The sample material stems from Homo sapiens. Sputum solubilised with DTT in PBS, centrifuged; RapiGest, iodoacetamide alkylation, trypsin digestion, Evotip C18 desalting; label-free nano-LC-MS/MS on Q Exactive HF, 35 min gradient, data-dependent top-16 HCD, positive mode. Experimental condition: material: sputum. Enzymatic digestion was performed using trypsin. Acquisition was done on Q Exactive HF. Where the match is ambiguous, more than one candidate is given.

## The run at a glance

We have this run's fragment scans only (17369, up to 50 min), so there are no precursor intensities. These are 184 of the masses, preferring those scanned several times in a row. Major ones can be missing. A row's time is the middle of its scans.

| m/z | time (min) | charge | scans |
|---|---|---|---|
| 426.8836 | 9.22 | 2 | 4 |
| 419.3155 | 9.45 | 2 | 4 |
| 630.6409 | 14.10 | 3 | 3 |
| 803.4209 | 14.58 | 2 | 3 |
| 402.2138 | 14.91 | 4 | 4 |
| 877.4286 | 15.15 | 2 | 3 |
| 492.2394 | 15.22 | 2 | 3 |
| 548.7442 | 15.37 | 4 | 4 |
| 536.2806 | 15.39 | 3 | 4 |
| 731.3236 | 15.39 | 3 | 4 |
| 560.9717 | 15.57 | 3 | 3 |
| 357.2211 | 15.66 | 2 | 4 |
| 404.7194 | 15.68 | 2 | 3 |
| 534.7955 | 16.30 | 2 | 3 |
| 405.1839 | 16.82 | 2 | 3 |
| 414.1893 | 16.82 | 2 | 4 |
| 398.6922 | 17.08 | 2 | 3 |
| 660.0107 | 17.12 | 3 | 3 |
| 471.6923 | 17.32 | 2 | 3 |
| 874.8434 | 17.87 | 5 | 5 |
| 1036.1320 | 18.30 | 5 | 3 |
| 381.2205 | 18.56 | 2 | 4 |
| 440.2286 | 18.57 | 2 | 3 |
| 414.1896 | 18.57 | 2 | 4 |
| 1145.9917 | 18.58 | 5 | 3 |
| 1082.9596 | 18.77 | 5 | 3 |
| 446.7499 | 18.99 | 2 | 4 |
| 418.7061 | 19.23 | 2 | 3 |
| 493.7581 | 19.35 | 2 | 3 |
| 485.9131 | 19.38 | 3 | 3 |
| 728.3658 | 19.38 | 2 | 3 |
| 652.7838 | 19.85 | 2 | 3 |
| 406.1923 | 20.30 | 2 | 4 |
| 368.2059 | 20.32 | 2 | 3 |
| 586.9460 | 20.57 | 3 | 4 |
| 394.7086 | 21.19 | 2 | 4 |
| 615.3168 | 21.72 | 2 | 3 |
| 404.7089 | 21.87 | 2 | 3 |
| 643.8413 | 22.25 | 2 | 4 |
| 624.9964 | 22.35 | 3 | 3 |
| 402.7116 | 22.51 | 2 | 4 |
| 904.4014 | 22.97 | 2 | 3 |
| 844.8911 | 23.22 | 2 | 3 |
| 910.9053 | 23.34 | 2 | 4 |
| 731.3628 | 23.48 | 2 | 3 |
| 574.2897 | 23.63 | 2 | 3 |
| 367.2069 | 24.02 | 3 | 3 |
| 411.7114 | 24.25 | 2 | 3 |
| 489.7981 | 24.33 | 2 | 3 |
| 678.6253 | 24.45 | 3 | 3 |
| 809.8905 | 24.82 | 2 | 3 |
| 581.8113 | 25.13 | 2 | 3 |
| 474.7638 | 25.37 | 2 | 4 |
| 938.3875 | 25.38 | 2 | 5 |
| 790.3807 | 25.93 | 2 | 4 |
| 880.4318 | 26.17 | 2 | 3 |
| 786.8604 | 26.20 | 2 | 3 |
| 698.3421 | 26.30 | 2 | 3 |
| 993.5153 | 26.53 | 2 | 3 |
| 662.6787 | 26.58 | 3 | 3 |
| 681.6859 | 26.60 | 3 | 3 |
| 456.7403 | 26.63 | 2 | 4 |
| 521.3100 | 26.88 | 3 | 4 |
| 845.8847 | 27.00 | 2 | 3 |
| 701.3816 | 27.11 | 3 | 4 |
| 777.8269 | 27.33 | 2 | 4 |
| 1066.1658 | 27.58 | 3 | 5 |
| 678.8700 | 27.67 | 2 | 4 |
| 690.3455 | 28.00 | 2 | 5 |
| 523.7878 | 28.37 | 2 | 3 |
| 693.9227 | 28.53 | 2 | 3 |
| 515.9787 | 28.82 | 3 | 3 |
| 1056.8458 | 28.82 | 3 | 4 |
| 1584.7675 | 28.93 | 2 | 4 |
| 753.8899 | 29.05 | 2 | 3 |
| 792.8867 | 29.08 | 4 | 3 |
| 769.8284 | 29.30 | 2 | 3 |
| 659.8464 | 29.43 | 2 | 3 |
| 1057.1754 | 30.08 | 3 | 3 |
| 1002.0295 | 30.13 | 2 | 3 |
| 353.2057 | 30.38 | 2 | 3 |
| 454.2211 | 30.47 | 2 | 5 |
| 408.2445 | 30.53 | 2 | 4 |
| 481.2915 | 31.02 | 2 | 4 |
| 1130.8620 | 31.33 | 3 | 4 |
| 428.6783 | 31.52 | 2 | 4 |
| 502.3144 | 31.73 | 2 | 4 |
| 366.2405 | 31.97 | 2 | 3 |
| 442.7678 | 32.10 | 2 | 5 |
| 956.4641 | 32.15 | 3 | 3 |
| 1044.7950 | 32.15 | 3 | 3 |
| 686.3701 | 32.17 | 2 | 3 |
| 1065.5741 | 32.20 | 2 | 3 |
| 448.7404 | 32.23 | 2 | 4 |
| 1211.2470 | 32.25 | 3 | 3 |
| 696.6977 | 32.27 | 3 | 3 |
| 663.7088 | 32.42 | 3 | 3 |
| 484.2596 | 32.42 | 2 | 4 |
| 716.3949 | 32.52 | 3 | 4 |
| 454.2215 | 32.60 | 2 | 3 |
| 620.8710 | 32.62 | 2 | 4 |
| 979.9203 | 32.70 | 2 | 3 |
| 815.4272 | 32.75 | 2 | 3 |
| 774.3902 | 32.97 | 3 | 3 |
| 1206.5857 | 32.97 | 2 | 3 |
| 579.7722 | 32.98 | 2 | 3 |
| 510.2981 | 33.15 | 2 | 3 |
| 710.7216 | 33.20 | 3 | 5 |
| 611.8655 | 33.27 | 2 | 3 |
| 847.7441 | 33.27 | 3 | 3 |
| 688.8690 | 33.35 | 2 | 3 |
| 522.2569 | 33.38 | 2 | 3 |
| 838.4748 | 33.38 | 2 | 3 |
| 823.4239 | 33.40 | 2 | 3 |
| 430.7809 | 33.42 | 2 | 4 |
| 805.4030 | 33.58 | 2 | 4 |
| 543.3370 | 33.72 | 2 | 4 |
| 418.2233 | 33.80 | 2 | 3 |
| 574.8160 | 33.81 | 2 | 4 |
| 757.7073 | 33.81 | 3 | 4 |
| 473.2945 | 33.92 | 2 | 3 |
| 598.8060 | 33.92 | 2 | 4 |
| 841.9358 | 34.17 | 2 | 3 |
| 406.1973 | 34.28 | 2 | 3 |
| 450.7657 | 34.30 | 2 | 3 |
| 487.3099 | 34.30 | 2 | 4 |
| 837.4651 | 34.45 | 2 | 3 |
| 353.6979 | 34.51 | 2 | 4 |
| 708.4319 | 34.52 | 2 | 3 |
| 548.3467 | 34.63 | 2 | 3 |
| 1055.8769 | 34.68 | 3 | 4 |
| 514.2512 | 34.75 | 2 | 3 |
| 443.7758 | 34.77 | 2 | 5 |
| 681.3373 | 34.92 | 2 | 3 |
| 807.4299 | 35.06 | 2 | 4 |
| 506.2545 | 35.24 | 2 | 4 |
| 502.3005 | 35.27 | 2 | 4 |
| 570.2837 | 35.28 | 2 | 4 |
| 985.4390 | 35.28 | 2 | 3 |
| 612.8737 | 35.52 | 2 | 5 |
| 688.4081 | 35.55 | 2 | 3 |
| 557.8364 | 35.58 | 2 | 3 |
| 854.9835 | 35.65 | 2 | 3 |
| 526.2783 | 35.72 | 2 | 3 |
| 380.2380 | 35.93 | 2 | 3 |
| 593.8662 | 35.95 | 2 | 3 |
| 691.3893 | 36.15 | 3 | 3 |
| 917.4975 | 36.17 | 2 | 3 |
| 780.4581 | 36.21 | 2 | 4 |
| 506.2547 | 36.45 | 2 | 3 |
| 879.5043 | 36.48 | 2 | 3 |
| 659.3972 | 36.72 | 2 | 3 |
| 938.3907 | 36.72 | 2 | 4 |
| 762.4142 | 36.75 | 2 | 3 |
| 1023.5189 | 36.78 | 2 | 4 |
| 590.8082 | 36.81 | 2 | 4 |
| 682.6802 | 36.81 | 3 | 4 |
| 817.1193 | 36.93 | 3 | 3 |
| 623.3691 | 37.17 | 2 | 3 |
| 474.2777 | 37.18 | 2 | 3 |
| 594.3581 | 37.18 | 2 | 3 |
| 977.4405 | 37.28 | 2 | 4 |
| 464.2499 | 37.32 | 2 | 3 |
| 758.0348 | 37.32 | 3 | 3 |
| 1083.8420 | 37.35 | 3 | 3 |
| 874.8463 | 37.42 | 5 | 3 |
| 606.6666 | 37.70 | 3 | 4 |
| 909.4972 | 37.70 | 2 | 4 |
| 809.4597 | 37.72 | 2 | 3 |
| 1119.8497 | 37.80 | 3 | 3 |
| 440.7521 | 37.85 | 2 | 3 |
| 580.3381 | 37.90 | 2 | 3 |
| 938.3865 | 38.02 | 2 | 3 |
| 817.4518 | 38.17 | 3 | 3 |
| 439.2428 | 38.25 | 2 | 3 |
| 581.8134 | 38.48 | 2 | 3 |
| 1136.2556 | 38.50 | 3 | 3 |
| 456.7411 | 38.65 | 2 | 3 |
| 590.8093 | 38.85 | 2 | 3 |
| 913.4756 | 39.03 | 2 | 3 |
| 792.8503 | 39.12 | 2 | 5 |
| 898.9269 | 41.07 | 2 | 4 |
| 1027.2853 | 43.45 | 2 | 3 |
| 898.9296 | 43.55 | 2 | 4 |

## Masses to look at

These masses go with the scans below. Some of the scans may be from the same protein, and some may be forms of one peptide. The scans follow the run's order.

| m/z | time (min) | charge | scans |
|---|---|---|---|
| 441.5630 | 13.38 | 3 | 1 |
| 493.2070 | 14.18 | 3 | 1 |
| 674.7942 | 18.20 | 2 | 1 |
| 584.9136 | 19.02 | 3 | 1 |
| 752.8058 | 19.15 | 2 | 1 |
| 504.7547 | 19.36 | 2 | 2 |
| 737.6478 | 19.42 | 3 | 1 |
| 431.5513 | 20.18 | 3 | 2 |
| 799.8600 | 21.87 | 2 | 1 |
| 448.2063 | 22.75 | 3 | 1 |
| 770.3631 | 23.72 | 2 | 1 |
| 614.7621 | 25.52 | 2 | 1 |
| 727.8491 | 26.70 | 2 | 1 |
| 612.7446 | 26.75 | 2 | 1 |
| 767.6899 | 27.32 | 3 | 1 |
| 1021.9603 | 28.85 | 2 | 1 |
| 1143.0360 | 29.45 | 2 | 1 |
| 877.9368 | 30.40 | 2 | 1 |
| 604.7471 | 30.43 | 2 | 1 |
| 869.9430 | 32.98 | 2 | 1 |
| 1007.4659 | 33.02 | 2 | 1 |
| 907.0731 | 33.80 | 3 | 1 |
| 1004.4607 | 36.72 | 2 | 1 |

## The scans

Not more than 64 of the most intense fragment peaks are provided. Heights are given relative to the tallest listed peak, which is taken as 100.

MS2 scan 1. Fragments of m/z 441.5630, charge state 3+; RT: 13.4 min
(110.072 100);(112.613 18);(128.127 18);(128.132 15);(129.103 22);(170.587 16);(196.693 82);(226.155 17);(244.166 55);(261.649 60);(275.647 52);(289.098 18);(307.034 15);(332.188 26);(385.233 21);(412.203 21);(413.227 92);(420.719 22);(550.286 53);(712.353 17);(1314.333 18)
Candidate: RAAGGHLC[Carbamidomethyl]QQPK
Confidence in the match: high
Fragment annotation:
244.166: y2 +PK
413.227: b5
550.286: b6 +H
275.647: b6^2+
332.188: b7^2+ +L
412.203: b8^2+ +C[Carbamidomethyl]
129.103: y1-18
226.155: y2-18
385.233: a5
289.098: internal C[Carbamidomethyl]Q
110.072: immonium H

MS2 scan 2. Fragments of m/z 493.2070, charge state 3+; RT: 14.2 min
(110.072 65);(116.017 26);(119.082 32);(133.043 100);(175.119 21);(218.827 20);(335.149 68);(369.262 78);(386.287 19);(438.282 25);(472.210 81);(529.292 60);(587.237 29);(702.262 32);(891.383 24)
Candidate: RVLC[Carbamidomethyl]C[Carbamidomethyl]SDDHC[Carbamidomethyl]R
Confidence in the match: very high
Fragment annotation:
175.119: y1 +R
335.149: y2 +C[Carbamidomethyl]
472.210: y3 +H
587.237: y4 +D
702.262: y5 +D
369.262: b3 +RVL
529.292: b4 +C[Carbamidomethyl]
891.383: b7 +C[Carbamidomethyl]SD
110.072: immonium H
133.043: immonium C(cam)

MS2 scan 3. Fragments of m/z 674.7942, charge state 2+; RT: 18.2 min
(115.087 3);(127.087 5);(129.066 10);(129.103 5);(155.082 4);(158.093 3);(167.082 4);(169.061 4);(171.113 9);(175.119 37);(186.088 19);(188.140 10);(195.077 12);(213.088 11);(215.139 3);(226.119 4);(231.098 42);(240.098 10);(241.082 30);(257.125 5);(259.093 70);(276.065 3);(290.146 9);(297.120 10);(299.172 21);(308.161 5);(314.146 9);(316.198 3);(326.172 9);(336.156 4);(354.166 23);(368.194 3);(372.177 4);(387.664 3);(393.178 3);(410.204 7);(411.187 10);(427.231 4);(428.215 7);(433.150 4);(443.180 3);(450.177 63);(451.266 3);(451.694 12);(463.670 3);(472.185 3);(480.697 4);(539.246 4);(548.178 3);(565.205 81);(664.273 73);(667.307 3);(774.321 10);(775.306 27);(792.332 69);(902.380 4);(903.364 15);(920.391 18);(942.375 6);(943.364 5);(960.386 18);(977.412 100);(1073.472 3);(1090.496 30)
Candidate: EELGQQVDC[Carbamidomethyl]DR
Confidence in the match: very high
Fragment annotation:
175.119: y1 +R
290.146: y2 +D
450.177: y3 +C[Carbamidomethyl]
565.205: y4 +D
664.273: y5 +V
792.332: y6 +Q
920.391: y7 +Q
977.412: y8 +G
1090.496: y9 +L
259.093: b2 +EE
372.177: b3 +L
158.093: y1-17
433.150: y3-17
548.178: y4-17
774.321: y6-18
775.306: y6-17
387.664: y6-18^2+
902.380: y7-18
903.364: y7-17
451.694: y7-18^2+
960.386: y8-17
480.697: y8-17^2+
1073.472: y9-17
241.082: b2-18
354.166: b3-18
411.187: b4-18
539.246: b5-18
667.307: b6-18
231.098: a2
171.113: internal LG
186.088: internal GQ
257.125: internal QQ
276.065: internal DC[Carbamidomethyl]
299.172: internal LGQ
314.146: internal GQQ
427.231: internal LGQQ
428.215: internal ELGQ

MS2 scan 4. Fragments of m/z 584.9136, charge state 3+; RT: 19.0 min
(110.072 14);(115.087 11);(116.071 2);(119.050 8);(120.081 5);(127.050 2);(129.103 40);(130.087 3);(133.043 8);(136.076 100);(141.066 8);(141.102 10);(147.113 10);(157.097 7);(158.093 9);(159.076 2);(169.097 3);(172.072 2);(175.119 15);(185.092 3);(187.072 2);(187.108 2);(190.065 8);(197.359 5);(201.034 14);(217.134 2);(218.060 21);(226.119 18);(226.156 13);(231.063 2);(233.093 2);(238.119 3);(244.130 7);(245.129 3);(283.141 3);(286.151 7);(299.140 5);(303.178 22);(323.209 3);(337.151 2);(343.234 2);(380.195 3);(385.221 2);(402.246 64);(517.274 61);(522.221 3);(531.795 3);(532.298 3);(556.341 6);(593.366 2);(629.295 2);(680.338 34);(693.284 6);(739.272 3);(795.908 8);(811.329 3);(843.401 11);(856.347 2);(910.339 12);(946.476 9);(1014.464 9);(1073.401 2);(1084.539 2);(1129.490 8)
Candidate: GC[Carbamidomethyl]YDKDGNYYDVGAR
Confidence in the match: very high
Fragment annotation:
175.119: y1 +R
303.178: y3 +GA
402.246: y4 +V
517.274: y5 +D
680.338: y6 +Y
843.401: y7 +Y
1014.464: y9 +GN
1129.490: y10 +D
629.295: y11^2+ +K
218.060: b2 +GC[Carbamidomethyl]
739.272: b6
910.339: b8 +GN
1073.401: b9 +Y
158.093: y1-17
286.151: y3-17
385.221: y4-17
190.065: a2
129.103: internal VG-28
157.097: internal VG
172.072: internal GN
244.130: internal DK
522.221: internal YDKD
133.043: immonium C(cam)
136.076: immonium Y

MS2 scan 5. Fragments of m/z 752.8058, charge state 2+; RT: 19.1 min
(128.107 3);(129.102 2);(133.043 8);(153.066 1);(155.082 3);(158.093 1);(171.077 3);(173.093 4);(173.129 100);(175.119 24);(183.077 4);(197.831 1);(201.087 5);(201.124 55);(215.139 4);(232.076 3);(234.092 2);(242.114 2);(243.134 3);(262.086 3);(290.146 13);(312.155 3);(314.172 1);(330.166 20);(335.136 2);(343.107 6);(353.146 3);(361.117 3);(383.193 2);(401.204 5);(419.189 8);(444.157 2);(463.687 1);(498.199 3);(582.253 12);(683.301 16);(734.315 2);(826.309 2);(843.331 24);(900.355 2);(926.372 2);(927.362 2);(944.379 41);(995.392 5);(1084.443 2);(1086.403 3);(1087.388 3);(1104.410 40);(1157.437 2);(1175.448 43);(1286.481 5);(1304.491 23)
Candidate: SLEAC[Carbamidomethyl]TC[Carbamidomethyl]TYEDR
Confidence in the match: very high
Fragment annotation:
175.119: y1 +R
290.146: y2 +D
419.189: y3 +E
582.253: y4 +Y
683.301: y5 +T
843.331: y6 +C[Carbamidomethyl]
944.379: y7 +T
1104.410: y8 +C[Carbamidomethyl]
1175.448: y9 +A
1304.491: y10 +E
201.124: b2 +SL
330.166: b3 +E
401.204: b4 +A
158.093: y1-17
826.309: y6-17
926.372: y7-18
927.362: y7-17
463.687: y7-18^2+
1087.388: y8-17
1157.437: y9-18
1286.481: y10-18
312.155: b3-18
383.193: b4-18
173.129: a2
173.093: internal EA-28
183.077: internal EA-18
201.087: internal EA
215.139: internal LE-28
232.076: internal AC[Carbamidomethyl]
234.092: internal C[Carbamidomethyl]T-28
243.134: internal LE
262.086: internal C[Carbamidomethyl]T
314.172: internal LEA
343.107: internal EAC[Carbamidomethyl]-18
361.117: internal EAC[Carbamidomethyl]
133.043: immonium C(cam)

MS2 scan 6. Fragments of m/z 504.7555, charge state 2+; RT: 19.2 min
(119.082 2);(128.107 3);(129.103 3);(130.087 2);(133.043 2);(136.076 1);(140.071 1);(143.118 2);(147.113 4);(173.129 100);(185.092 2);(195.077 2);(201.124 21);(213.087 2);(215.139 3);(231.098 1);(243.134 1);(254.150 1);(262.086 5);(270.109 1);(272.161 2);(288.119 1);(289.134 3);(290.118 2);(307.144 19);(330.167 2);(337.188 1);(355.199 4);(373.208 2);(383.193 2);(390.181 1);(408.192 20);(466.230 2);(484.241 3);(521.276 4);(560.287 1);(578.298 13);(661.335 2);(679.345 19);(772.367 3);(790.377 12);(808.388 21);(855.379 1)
Candidate: SLETGLTC[Carbamidomethyl]K
Confidence in the match: very high
Fragment annotation:
147.113: y1 +K
307.144: y2 +C[Carbamidomethyl]
408.192: y3 +T
521.276: y4 +L
578.298: y5 +G
679.345: y6 +T
808.388: y7 +E
201.124: b2 +SL
330.167: b3 +E
129.103: y1-18
130.087: y1-17
289.134: y2-18
290.118: y2-17
390.181: y3-18
560.287: y5-18
661.335: y6-18
790.377: y7-18
173.129: a2
213.087: internal ET-18
215.139: internal LT
231.098: internal ET
243.134: internal LE
254.150: internal TGL-18
262.086: internal TC[Carbamidomethyl]
270.109: internal ETG-18
272.161: internal TGL
288.119: internal ETG
373.208: internal TGLT
133.043: immonium C(cam)

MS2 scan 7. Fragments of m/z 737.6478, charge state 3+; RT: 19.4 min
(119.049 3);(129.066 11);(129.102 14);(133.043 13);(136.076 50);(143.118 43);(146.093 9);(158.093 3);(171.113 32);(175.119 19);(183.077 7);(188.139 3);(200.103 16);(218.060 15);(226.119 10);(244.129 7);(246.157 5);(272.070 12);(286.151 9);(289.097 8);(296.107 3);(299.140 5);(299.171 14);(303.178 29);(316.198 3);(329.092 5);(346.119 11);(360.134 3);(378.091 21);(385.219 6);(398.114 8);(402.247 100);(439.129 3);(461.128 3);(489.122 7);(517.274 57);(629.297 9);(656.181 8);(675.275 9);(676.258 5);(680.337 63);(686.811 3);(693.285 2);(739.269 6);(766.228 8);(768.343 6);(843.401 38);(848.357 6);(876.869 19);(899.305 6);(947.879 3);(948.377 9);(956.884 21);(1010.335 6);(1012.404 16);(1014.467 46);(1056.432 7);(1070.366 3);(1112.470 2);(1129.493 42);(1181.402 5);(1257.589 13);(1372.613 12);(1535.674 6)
Against scan 4, the neutral mass is about 458.20 Da heavier. Recurring here: scan 4's y3, y4, y5, y6, y7, y9, y10 and y11^2+. Shifted by that mass: scan 4's b2 to 676.258 (b6 here).
Candidate: VAQC[Carbamidomethyl]GC[Carbamidomethyl]YDKDGNYYDVGAR
Confidence in the match: very high
Fragment annotation:
175.119: y1 +R
246.157: y2 +A
303.178: y3 +G
402.247: y4 +V
517.274: y5 +D
680.337: y6 +Y
843.401: y7 +Y
1014.467: y9 +GN
1129.493: y10 +D
1257.589: y11 +K
629.297: y11^2+
1372.613: y12 +D
686.811: y12^2+
1535.674: y13 +Y
768.343: y13^2+
848.357: y14^2+ +C[Carbamidomethyl]
876.869: y15^2+ +G
956.884: y16^2+ +C[Carbamidomethyl]
1056.432: y18^2+ +AQ
171.113: b2 +VA
299.171: b3 +Q
676.258: b6 +C[Carbamidomethyl]GC[Carbamidomethyl]
158.093: y1-17
286.151: y3-17
385.219: y4-17
1112.470: y10-17
947.879: y16-18^2+
948.377: y16-17^2+
1012.404: y17-17^2+
143.118: a2
129.066: internal GA
200.103: internal AQ
218.060: internal C[Carbamidomethyl]G
244.129: internal DK
289.097: internal QC[Carbamidomethyl]
346.119: internal QC[Carbamidomethyl]G
360.134: internal AQC[Carbamidomethyl]
378.091: internal C[Carbamidomethyl]GC[Carbamidomethyl]
439.129: internal C[Carbamidomethyl]YD
133.043: immonium C(cam)
136.076: immonium Y

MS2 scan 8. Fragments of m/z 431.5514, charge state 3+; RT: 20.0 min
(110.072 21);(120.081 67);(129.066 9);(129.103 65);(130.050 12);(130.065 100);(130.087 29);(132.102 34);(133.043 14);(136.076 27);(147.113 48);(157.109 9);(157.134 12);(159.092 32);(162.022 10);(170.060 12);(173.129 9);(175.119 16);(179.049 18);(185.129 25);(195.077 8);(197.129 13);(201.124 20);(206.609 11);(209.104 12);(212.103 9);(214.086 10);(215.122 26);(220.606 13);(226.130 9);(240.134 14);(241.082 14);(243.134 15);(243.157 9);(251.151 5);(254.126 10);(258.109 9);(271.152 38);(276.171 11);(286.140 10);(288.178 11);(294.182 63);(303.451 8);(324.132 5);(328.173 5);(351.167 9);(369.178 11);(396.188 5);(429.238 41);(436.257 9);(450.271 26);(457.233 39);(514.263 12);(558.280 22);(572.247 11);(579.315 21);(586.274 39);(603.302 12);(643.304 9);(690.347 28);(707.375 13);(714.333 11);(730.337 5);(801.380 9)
Candidate: RNWEQEGVFK
Confidence in the match: very high
Fragment annotation:
147.113: y1 +K
294.182: y2 +F
197.129: y3^2+ +V
450.271: y4 +G
579.315: y5 +E
707.375: y6 +Q
271.152: b2 +RN
457.233: b3 +W
586.274: b4 +E
714.333: b5 +Q
129.103: y1-18
130.087: y1-17
276.171: y2-18
690.347: y6-17
254.126: b2-17
220.606: b3-17^2+
243.157: a2
429.238: a3
558.280: a4
258.109: internal EQ
286.140: internal EGV
120.081: immonium F
159.092: immonium W

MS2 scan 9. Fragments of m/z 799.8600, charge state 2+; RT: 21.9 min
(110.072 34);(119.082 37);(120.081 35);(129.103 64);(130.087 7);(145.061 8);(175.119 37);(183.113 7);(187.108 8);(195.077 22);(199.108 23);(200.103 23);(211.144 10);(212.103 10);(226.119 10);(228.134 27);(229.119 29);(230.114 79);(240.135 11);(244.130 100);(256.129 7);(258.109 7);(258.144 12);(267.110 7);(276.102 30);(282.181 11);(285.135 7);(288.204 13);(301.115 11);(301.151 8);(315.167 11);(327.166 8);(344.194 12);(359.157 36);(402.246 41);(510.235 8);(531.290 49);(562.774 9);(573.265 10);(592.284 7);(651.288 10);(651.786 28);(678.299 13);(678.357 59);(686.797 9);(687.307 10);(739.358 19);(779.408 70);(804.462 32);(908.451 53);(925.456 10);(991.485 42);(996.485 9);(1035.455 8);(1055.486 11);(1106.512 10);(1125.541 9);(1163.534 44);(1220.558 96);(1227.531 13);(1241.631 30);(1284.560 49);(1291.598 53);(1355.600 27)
Candidate: SGVAGGDM[Oxidation]ETFENIR
Confidence in the match: very high
Fragment annotation:
175.119: y1 +R
288.204: y2 +I
402.246: y3 +N
531.290: y4 +E
678.357: y5 +F
779.408: y6 +T
908.451: y7 +E
1055.486: y8 +M[Oxidation]
1227.531: y10 +GD
1284.560: y11 +G
1355.600: y12 +A
678.299: y12^2+
145.061: b2 +SG
244.130: b3 +V
315.167: b4 +A
991.485: y8-64
1106.512: y9-64
1163.534: y10-64
1220.558: y11-64
1291.598: y12-64
226.119: b3-18
228.134: internal GVA
301.115: internal AGGD
120.081: immonium F

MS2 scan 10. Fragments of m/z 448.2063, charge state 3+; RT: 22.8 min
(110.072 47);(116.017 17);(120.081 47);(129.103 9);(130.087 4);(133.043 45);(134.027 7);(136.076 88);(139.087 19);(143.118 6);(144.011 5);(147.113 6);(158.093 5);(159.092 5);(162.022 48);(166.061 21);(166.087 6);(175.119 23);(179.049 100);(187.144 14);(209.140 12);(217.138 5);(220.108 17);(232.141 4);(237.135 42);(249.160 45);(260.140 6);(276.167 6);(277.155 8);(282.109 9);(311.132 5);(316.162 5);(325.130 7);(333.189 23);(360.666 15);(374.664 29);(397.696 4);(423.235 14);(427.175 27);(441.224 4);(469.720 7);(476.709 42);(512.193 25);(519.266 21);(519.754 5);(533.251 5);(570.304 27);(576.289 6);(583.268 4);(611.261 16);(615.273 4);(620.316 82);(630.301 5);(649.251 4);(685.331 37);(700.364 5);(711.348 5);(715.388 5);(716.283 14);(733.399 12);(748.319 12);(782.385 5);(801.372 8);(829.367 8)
Candidate: VHC[Carbamidomethyl]DVHFGLVC[Carbamidomethyl]
Confidence in the match: very high
Fragment annotation:
179.049: y1 +C[Carbamidomethyl]
237.135: b2 +VH
512.193: b4 +C[Carbamidomethyl]D
611.261: b5 +V
748.319: b6 +H
374.664: b6^2+
476.709: b8^2+ +FG
533.251: b9^2+ +L
209.140: a2
583.268: a5
441.224: internal VHFG
110.072: immonium H
120.081: immonium F
133.043: immonium C(cam)

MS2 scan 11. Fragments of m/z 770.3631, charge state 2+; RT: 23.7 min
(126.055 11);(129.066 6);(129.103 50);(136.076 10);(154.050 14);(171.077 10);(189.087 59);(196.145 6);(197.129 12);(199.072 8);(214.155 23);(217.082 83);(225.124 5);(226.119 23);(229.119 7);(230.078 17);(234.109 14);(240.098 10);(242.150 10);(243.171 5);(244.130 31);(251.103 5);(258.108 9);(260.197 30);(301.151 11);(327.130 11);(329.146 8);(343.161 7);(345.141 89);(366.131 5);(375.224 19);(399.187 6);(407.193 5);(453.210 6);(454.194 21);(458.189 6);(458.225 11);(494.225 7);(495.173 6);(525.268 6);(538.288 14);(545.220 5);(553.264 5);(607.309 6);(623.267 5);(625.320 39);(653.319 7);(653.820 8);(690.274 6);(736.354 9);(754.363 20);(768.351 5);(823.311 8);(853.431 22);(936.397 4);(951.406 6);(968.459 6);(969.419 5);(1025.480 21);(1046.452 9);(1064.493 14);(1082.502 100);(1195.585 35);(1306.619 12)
Candidate: SEQLGGDVESYDKI
Confidence in the match: very high
Fragment annotation:
260.197: y2 +KI
375.224: y3 +D
538.288: y4 +Y
625.320: y5 +S
754.363: y6 +E
853.431: y7 +V
968.459: y8 +D
1025.480: y9 +G
1082.502: y10 +G
1195.585: y11 +L
217.082: b2 +SE
345.141: b3 +Q
458.225: b4 +L
243.171: y2-17
607.309: y5-18
736.354: y6-18
1064.493: y10-18
1306.619: y12-17
653.319: y12-18^2+
199.072: b2-18
327.130: b3-18
768.351: b8-18
189.087: a2
214.155: internal QL-28
229.119: internal VE
230.078: internal GGD
240.098: internal EQ-18
242.150: internal QL
244.130: internal DK
251.103: internal SY
258.108: internal EQ
329.146: internal GGDV
343.161: internal LGGD
366.131: internal SYD
407.193: internal YDK
494.225: internal SYDK
495.173: internal ESYD
136.076: immonium Y
653.820: y12-18^2+ M+1

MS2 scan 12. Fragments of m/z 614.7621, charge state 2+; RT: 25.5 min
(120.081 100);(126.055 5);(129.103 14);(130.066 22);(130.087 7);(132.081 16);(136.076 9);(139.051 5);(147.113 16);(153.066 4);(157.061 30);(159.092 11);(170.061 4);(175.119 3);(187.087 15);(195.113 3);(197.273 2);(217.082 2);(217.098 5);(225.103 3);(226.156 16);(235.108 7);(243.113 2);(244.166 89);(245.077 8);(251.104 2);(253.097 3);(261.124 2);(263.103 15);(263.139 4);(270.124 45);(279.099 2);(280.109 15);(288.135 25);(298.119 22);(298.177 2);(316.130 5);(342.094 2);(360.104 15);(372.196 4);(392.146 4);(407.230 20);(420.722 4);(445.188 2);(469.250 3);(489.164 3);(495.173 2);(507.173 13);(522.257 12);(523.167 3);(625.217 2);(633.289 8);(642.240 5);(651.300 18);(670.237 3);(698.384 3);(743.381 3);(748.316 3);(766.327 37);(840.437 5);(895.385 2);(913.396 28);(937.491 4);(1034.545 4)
Candidate: EWFDEDYPK
Confidence in the match: very high
Fragment annotation:
147.113: y1 +K
244.166: y2 +P
407.230: y3 +Y
522.257: y4 +D
651.300: y5 +E
766.327: y6 +D
913.396: y7 +F
316.130: b2 +EW
129.103: y1-18
130.087: y1-17
226.156: y2-18
633.289: y5-18
748.316: y6-18
895.385: y7-18
298.119: b2-18
445.188: b3-18
288.135: a2
217.082: internal DE-28
235.108: internal FD-28
245.077: internal DE
251.104: internal DY-28
261.124: internal YP
263.103: internal FD
279.099: internal DY
342.094: internal DED-18
360.104: internal DED
392.146: internal FDE
507.173: internal FDED
523.167: internal DEDY
120.081: immonium F
136.076: immonium Y
159.092: immonium W

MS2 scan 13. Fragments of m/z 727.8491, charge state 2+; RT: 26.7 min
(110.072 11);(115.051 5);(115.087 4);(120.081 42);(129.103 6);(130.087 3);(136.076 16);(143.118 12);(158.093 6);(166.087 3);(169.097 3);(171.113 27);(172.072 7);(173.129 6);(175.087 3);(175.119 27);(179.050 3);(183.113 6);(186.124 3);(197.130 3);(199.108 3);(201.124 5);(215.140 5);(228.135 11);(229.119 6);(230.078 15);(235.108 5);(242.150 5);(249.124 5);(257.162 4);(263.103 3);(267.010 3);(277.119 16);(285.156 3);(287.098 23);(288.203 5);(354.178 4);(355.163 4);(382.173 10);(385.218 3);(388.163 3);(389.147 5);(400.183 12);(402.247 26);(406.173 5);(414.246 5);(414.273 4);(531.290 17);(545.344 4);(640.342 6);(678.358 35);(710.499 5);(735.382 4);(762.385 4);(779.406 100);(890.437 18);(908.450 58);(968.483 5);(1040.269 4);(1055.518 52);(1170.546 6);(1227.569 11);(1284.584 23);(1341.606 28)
Candidate: LGGGDFETFENLR
Confidence in the match: very high
Fragment annotation:
175.119: y1 +R
288.203: y2 +L
402.247: y3 +N
531.290: y4 +E
678.358: y5 +F
779.406: y6 +T
908.450: y7 +E
1055.518: y8 +F
1170.546: y9 +D
1227.569: y10 +G
1284.584: y11 +G
1341.606: y12 +G
171.113: b2 +LG
228.135: b3 +G
285.156: b4 +G
400.183: b5 +D
158.093: y1-17
385.218: y3-17
762.385: y6-17
890.437: y7-18
382.173: b5-18
143.118: a2
257.162: a4
115.051: internal GG
172.072: internal GGG
230.078: internal GGD
235.108: internal DF-28
249.124: internal TF
263.103: internal DF
277.119: internal FE
287.098: internal GGGD
120.081: immonium F

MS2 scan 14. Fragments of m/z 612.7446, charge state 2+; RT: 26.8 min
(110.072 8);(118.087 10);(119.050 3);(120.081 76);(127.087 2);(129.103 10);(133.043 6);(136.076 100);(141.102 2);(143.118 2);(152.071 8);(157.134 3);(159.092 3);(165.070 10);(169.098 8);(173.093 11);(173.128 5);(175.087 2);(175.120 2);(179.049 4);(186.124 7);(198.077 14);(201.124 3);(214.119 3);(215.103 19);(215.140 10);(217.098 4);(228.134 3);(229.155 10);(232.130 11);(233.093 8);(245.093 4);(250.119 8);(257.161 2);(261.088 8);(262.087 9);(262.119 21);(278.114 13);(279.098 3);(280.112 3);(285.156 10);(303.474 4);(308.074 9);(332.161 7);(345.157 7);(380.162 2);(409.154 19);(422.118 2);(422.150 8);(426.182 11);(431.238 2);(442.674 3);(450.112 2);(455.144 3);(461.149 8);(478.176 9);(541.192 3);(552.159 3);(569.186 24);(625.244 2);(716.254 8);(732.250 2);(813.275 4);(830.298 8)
Candidate: FNM[Oxidation]C[Carbamidomethyl]FNYNV
Confidence in the match: very high
Fragment annotation:
118.087: y1 +V
232.130: y2 +N
262.119: b2 +FN
409.154: b3 +M[Oxidation]
569.186: b4 +C[Carbamidomethyl]
716.254: b5 +F
830.298: b6 +N
214.119: y2-18
215.103: y2-17
245.093: b2-17
345.157: b3-64
552.159: b4-17
813.275: b6-17
541.192: a4
250.119: internal NY-28
262.087: internal NM[Oxidation]
278.114: internal NY
308.074: internal M[Oxidation]C[Carbamidomethyl]
422.118: internal NM[Oxidation]C[Carbamidomethyl]
422.150: internal C[Carbamidomethyl]FN
455.144: internal M[Oxidation]C[Carbamidomethyl]F
120.081: immonium F
133.043: immonium C(cam)
136.076: immonium Y

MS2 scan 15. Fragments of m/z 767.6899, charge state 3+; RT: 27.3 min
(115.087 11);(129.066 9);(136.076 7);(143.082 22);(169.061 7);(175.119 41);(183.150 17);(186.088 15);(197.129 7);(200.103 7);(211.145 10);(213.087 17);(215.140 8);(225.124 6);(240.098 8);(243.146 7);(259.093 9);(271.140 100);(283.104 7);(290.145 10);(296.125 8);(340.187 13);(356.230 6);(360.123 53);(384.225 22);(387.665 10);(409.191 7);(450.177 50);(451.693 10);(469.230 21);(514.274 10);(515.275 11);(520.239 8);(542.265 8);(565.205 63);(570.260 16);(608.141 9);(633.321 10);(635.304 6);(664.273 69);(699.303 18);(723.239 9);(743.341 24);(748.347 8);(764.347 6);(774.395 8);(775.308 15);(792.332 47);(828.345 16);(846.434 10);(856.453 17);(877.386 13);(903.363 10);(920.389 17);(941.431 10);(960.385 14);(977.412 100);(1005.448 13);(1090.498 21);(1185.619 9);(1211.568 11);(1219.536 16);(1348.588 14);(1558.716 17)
Against scan 3, the neutral mass is about 952.47 Da heavier. The peaks in common include scan 3's y2, y3, y4, y5, y6, y7, y8 and y9. Moved by the same mass: that scan's b2 to 1211.568 (b11 here).
Candidate: AAQLPDM[Oxidation]PLEELGQQVDC[Carbamidomethyl]DR
Confidence in the match: very high
Fragment annotation:
175.119: y1 +R
290.145: y2 +D
450.177: y3 +C[Carbamidomethyl]
565.205: y4 +D
283.104: y4^2+
664.273: y5 +V
792.332: y6 +Q
920.389: y7 +Q
977.412: y8 +G
1090.498: y9 +L
1219.536: y10 +E
1348.588: y11 +E
1558.716: y13 +PL
143.082: b2 +AA
271.140: b3 +Q
384.225: b4 +L
743.341: b7 +PDM[Oxidation]
1211.568: b11
775.308: y6-17
387.665: y6-18^2+
903.363: y7-17
451.693: y7-18^2+
960.385: y8-17
115.087: a2
243.146: a3
356.230: a4
183.150: internal LP-28
186.088: internal GQ
200.103: internal AQ
211.145: internal LP
213.087: internal PD
259.093: internal EE
340.187: internal PLE
360.123: internal PDM[Oxidation]
469.230: internal PLEE
570.260: internal PDM[Oxidation]PL
699.303: internal PDM[Oxidation]PLE

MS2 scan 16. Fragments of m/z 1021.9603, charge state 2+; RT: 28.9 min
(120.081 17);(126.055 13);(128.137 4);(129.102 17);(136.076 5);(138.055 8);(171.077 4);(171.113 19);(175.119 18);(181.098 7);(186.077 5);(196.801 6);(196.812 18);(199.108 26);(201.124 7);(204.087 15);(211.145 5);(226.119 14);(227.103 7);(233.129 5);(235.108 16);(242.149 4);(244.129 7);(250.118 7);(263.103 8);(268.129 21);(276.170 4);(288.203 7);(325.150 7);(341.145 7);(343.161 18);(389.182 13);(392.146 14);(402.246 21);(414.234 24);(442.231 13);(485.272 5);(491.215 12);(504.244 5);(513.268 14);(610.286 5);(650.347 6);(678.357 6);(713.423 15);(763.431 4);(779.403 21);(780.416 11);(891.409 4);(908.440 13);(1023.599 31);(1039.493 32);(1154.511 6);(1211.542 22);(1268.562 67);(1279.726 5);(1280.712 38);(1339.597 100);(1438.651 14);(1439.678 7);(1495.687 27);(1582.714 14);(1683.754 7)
Against scan 9, this peptide measures about 444.20 Da heavier. Recurring here: scan 9's y1, y2, y3, y5, y6 and y7.
Candidate: DFPTSGVAGGDMETFENIR
Confidence in the match: very high
Fragment annotation:
175.119: y1 +R
288.203: y2 +I
402.246: y3 +N
678.357: y5 +FE
779.403: y6 +T
908.440: y7 +E
1039.493: y8 +M
1154.511: y9 +D
1211.542: y10 +G
1268.562: y11 +G
1339.597: y12 +A
1438.651: y13 +V
1495.687: y14 +G
1582.714: y15 +S
1683.754: y16 +T
263.103: b2 +DF
891.409: y7-17
235.108: a2
171.113: internal VA
181.098: internal PT-18
199.108: internal PT
226.119: internal SGV-18
244.129: internal SGV
343.161: internal PTSG
442.231: internal PTSGV
504.244: internal FENI
513.268: internal PTSGVA
120.081: immonium F

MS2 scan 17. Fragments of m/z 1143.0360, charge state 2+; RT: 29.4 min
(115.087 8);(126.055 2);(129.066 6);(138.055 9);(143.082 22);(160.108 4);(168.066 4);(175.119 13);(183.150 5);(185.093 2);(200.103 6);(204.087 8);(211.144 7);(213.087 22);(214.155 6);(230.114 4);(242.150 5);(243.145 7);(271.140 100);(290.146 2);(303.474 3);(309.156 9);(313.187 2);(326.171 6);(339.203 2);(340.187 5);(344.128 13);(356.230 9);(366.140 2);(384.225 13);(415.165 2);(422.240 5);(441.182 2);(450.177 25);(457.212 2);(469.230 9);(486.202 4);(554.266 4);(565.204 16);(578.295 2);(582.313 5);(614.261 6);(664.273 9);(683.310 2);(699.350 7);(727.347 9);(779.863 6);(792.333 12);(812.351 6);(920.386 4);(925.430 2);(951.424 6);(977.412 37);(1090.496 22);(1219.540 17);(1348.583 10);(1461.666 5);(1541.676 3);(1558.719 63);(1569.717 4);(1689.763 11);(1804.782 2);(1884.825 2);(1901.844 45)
Compared with scan 15, the neutral mass is about 15.99 Da lighter. The peaks in common include that scan's y5, y6, y7, y8, y9, y10, y11 and y13. Shifted by that mass: scan 15's b7 to 727.347.
Candidate: AAQLPDMPLEELGQQVDC[Carbamidomethyl]DR
Confidence in the match: very high
Fragment annotation:
175.119: y1 +R
290.146: y2 +D
450.177: y3 +C[Carbamidomethyl]
565.204: y4 +D
664.273: y5 +V
792.333: y6 +Q
920.386: y7 +Q
977.412: y8 +G
1090.496: y9 +L
1219.540: y10 +E
1348.583: y11 +E
1461.666: y12 +L
1558.719: y13 +P
779.863: y13^2+
1689.763: y14 +M
1804.782: y15 +D
1901.844: y16 +P
951.424: y16^2+
143.082: b2 +AA
271.140: b3 +Q
384.225: b4 +L
727.347: b7 +PDM
1884.825: y16-17
578.295: b6-18
115.087: a2
243.145: a3
356.230: a4
699.350: a7
183.150: internal LP-28
185.093: internal PD-28
200.103: internal AQ
211.144: internal LP
213.087: internal PD
214.155: internal QL-28
242.150: internal QL
313.187: internal AQL
326.171: internal LPD
339.203: internal QLP
340.187: internal PLE
344.128: internal PDM
441.182: internal PDMP
457.212: internal LPDM
469.230: internal PLEE
554.266: internal PDMPL
582.313: internal PLEEL
683.310: internal PDMPLE

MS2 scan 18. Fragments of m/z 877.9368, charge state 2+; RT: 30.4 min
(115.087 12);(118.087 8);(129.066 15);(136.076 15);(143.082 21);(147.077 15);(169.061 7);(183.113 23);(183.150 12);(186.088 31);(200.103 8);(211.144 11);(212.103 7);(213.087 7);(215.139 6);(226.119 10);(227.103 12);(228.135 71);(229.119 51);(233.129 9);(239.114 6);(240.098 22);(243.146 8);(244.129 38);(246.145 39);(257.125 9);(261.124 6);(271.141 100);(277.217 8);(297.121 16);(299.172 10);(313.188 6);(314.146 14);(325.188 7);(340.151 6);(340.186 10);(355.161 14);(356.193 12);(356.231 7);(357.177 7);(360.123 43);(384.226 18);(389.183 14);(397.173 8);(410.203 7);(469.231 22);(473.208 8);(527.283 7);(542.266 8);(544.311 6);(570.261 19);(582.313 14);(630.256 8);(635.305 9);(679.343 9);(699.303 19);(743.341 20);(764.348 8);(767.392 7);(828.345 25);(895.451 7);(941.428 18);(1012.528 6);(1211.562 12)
Relative to scan 15, this peptide measures about 546.19 Da lighter. Recurring here: scan 15's b2, b3, b4, b7 and b11. Moved by the same mass: that scan's y5 to 118.087 (y1 here), y6 to 246.145 (y2 here), y9 to 544.311 (y5 here), y13 to 1012.528 (y9 here).
Candidate: AAQLPDM[Oxidation]PLEELGQQV
Confidence in the match: high
Fragment annotation:
118.087: y1 +V
246.145: y2 +Q
544.311: y5 +LGQ
1012.528: y9
143.082: b2 +AA
271.141: b3 +Q
384.226: b4 +L
743.341: b7 +PDM[Oxidation]
1211.562: b11
228.135: y2-18
229.119: y2-17
356.193: y3-18
357.177: y3-17
527.283: y5-17
679.343: b7-64
115.087: a2
243.146: a3
356.231: a4
299.172: internal LGQ
313.188: internal AQL
314.146: internal GQQ
340.186: internal PLE
360.123: internal PDM[Oxidation]
469.231: internal PLEE
473.208: internal LPDM[Oxidation]
570.261: internal PDM[Oxidation]PL
582.313: internal PLEEL
699.303: internal PDM[Oxidation]PLE

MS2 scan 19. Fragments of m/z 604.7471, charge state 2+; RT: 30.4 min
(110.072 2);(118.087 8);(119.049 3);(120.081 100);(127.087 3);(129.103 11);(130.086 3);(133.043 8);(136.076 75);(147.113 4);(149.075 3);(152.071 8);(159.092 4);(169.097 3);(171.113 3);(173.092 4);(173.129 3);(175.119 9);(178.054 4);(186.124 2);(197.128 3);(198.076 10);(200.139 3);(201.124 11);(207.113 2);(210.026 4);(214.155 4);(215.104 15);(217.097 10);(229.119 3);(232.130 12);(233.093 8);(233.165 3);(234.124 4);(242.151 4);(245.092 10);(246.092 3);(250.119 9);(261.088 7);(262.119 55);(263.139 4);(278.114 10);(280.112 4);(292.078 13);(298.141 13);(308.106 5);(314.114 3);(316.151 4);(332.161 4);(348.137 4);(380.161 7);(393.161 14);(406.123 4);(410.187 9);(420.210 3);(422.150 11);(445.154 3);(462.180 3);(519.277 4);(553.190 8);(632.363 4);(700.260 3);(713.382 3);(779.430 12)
Against scan 14, the neutral mass is about 15.99 Da lighter. The peaks in common include scan 14's b2, y1 and y2. Moved by the same mass: that scan's b3 to 393.161, b4 to 553.190, b5 to 700.260.
Candidate: FNMC[Carbamidomethyl]FNYNV
Confidence in the match: very high
Fragment annotation:
118.087: y1 +V
232.130: y2 +N
262.119: b2 +FN
393.161: b3 +M
553.190: b4 +C[Carbamidomethyl]
700.260: b5 +F
215.104: y2-17
245.092: b2-17
234.124: a2
246.092: internal NM
250.119: internal NY-28
278.114: internal NY
280.112: internal C[Carbamidomethyl]F-28
292.078: internal MC[Carbamidomethyl]
308.106: internal C[Carbamidomethyl]F
406.123: internal NMC[Carbamidomethyl]
422.150: internal C[Carbamidomethyl]FN
120.081: immonium F
133.043: immonium C(cam)
136.076: immonium Y

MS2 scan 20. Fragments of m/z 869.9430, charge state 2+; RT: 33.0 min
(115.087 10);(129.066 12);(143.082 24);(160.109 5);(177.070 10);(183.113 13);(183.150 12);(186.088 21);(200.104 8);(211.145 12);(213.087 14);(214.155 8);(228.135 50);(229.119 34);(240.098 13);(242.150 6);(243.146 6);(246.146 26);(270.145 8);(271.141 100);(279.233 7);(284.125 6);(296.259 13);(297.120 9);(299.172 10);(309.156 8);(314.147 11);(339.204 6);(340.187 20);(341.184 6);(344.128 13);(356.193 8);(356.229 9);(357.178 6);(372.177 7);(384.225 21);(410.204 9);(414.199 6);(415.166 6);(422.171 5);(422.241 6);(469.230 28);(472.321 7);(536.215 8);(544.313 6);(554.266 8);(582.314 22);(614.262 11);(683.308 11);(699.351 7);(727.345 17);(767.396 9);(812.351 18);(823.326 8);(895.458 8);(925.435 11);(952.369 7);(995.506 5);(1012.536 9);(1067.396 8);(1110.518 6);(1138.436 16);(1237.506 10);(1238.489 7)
Against scan 18, the neutral mass is about 15.99 Da lighter. Shared peaks include that scan's b2, b3, b4, y2, y5 and y9. Moved by the same mass: scan 18's b7 to 727.345.
Candidate: AAQLPDMPLEELGQQV
Confidence in the match: moderate
Fragment annotation:
246.146: y2 +QV
544.313: y5 +LGQ
1012.536: y9
143.082: b2 +AA
271.141: b3 +Q
384.225: b4 +L
727.345: b7 +PDM
228.135: y2-18
229.119: y2-17
356.193: y3-18
357.178: y3-17
414.199: y4-17
995.506: y9-17
115.087: a2
243.146: a3
356.229: a4
699.351: a7
299.172: internal LGQ
314.147: internal GQQ
339.204: internal QLP
340.187: internal PLE
344.128: internal PDM
372.177: internal LEE
469.230: internal PLEE
554.266: internal PDMPL
582.314: internal PLEEL
683.308: internal PDMPLE

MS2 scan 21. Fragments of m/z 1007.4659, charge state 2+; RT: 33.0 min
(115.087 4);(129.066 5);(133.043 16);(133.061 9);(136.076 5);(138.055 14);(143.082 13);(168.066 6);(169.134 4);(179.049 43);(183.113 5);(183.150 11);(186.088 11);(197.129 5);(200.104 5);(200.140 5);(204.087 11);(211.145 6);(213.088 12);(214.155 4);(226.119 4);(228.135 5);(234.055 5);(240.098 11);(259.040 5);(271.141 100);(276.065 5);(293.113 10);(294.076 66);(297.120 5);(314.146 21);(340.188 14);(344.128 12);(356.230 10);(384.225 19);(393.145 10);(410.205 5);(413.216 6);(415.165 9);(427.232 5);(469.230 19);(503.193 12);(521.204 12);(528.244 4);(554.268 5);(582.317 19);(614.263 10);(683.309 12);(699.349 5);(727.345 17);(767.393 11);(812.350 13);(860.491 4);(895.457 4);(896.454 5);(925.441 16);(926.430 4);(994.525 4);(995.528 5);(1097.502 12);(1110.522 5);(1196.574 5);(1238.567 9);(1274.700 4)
Relative to scan 17, this peptide measures about 271.14 Da lighter. Shared peaks include that scan's b2, b3, b4 and b7. Moved by the same mass: scan 17's y6 to 521.204 (y4 here).
Candidate: AAQLPDMPLEELGQQVDC[Carbamidomethyl]
Confidence in the match: high
Fragment annotation:
179.049: y1 +C[Carbamidomethyl]
294.076: y2 +D
393.145: y3 +V
521.204: y4 +Q
143.082: b2 +AA
271.141: b3 +Q
384.225: b4 +L
727.345: b7 +PDM
276.065: y2-18
503.193: y4-18
115.087: a2
356.230: a4
699.349: a7
183.150: internal LP-28
186.088: internal GQ
200.104: internal AQ
200.140: internal QV-28
211.145: internal LP
213.088: internal PD
228.135: internal QV
314.146: internal GQQ
340.188: internal PLE
344.128: internal PDM
413.216: internal GQQV
427.232: internal LGQQ
469.230: internal PLEE
554.268: internal PDMPL
582.317: internal PLEEL
683.309: internal PDMPLE
133.043: immonium C(cam)

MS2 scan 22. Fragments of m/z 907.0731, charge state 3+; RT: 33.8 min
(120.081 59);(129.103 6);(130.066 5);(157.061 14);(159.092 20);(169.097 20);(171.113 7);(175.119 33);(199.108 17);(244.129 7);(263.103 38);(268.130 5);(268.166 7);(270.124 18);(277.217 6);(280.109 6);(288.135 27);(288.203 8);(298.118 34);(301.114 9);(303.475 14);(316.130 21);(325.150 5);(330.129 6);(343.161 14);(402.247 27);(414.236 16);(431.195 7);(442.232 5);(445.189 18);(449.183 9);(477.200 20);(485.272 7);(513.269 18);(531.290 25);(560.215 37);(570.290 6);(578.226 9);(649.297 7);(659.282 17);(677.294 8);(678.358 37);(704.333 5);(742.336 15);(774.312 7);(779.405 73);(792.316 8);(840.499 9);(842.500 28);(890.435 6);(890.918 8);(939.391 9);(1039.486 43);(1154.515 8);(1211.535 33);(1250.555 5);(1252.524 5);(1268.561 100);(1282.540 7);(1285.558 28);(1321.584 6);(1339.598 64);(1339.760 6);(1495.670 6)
Relative to scan 16, the neutral mass is about 676.29 Da heavier. Shared peaks include that scan's y3, y5, y6, y8, y9, y10, y11 and y12. Shifted by that mass: that scan's b2 to 939.391 (b7 here).
Candidate: EWFDVDFPTSGVAGGDMETFENIR
Confidence in the match: very high
Fragment annotation:
175.119: y1 +R
288.203: y2 +I
402.247: y3 +N
531.290: y4 +E
678.358: y5 +F
779.405: y6 +T
1039.486: y8 +ME
1154.515: y9 +D
1211.535: y10 +G
1268.561: y11 +G
1339.598: y12 +A
890.918: y17^2+
316.130: b2 +EW
578.226: b4 +FD
677.294: b5 +V
792.316: b6 +D
939.391: b7 +F
890.435: y7-18
1250.555: y11-18
1321.584: y12-18
298.118: b2-18
445.189: b3-18
560.215: b4-18
659.282: b5-18
774.312: b6-18
288.135: a2
649.297: a5
171.113: internal VA
199.108: internal PT
244.129: internal SGV
263.103: internal FD
301.114: internal AGGD
330.129: internal DVD
343.161: internal PTSG
442.232: internal PTSGV
449.183: internal WFD
477.200: internal FDVD
513.269: internal PTSGVA
120.081: immonium F
159.092: immonium W

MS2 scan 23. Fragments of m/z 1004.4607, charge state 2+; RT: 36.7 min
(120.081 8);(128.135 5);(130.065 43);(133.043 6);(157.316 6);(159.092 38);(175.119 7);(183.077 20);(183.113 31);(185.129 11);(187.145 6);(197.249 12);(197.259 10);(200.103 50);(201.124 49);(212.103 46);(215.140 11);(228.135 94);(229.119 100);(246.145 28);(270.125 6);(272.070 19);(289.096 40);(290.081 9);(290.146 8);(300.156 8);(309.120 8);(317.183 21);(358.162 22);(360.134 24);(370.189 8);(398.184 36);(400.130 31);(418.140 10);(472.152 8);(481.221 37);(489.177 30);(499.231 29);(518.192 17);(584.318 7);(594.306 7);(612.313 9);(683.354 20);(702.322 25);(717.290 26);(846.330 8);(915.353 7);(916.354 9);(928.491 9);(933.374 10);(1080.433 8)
Candidate: DIEC[Carbamidomethyl]QAESFPNWTLAQV
Confidence in the match: very high
Fragment annotation:
246.145: y2 +QV
317.183: y3 +A
928.491: y8
229.119: b2 +DI
358.162: b3 +E
518.192: b4 +C[Carbamidomethyl]
717.290: b6 +QA
846.330: b7 +E
1080.433: b9 +SF
228.135: y2-18
300.156: y3-17
915.353: b8-18
201.124: a2
360.134: internal C[Carbamidomethyl]QA
398.184: internal PNW
400.130: internal EC[Carbamidomethyl]Q-18
418.140: internal EC[Carbamidomethyl]Q
489.177: internal EC[Carbamidomethyl]QA
499.231: internal PNWT
612.313: internal PNWTL
683.354: internal PNWTLA
120.081: immonium F
133.043: immonium C(cam)
159.092: immonium W

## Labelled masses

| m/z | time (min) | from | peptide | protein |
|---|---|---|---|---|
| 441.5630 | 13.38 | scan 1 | RAAGGHLC[Carbamidomethyl]QQPK | MUC5B |
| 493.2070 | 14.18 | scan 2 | RVLC[Carbamidomethyl]C[Carbamidomethyl]SDDHC[Carbamidomethyl]R | MUC5B |
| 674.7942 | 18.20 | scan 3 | EELGQQVDC[Carbamidomethyl]DR | MUC5B |
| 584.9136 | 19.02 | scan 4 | GC[Carbamidomethyl]YDKDGNYYDVGAR | MUC5B |
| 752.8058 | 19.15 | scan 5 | SLEAC[Carbamidomethyl]TC[Carbamidomethyl]TYEDR | MUC5B |
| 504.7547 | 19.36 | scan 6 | SLETGLTC[Carbamidomethyl]K | MUC5B |
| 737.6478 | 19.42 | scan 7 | VAQC[Carbamidomethyl]GC[Carbamidomethyl]YDKDGNYYDVGAR | MUC5B |
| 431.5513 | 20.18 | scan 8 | RNWEQEGVFK | MUC5B |
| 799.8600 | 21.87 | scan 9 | SGVAGGDM[Oxidation]ETFENIR | MUC5B |
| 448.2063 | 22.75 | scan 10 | VHC[Carbamidomethyl]DVHFGLVC[Carbamidomethyl] | MUC5B |
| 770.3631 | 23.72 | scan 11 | SEQLGGDVESYDKI | MUC5B |
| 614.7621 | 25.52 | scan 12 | EWFDEDYPK | MUC5B |
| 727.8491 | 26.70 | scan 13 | LGGGDFETFENLR | MUC5B |
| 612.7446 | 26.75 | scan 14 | FNM[Oxidation]C[Carbamidomethyl]FNYNV | MUC5B |
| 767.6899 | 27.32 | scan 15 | AAQLPDM[Oxidation]PLEELGQQVDC[Carbamidomethyl]DR | MUC5B |
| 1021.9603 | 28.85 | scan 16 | DFPTSGVAGGDMETFENIR | MUC5B |
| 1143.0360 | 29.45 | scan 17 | AAQLPDMPLEELGQQVDC[Carbamidomethyl]DR | MUC5B |
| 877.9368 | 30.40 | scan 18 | AAQLPDM[Oxidation]PLEELGQQV | MUC5B |
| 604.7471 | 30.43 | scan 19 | FNMC[Carbamidomethyl]FNYNV | MUC5B |
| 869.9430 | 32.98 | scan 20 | AAQLPDMPLEELGQQV (uncertain) | MUC5B, if the peptide is right |
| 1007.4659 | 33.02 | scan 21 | AAQLPDMPLEELGQQVDC[Carbamidomethyl] | MUC5B |
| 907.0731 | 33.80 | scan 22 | EWFDVDFPTSGVAGGDMETFENIR | MUC5B |
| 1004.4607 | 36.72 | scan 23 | DIEC[Carbamidomethyl]QAESFPNWTLAQV | MUC5B |

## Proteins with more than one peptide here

- Scans 1, 2, 3, 4, 5, 6, 7, 8, 9, 10, 11, 12, 13, 14, 15, 16, 17, 18, 19, 21, 22 and 23: 20 peptides of Mucin-5B (MUC5B, Q9HC84). These scans cover residues 1215-1233, 1255-1266, 1353-1365, 1382-1401, 1511-1562, 1566-1586, 1594-1604, 1792-1815, 1850-1858 and 1866-1874 of its 5762 residues. Scan 20 may belong here too.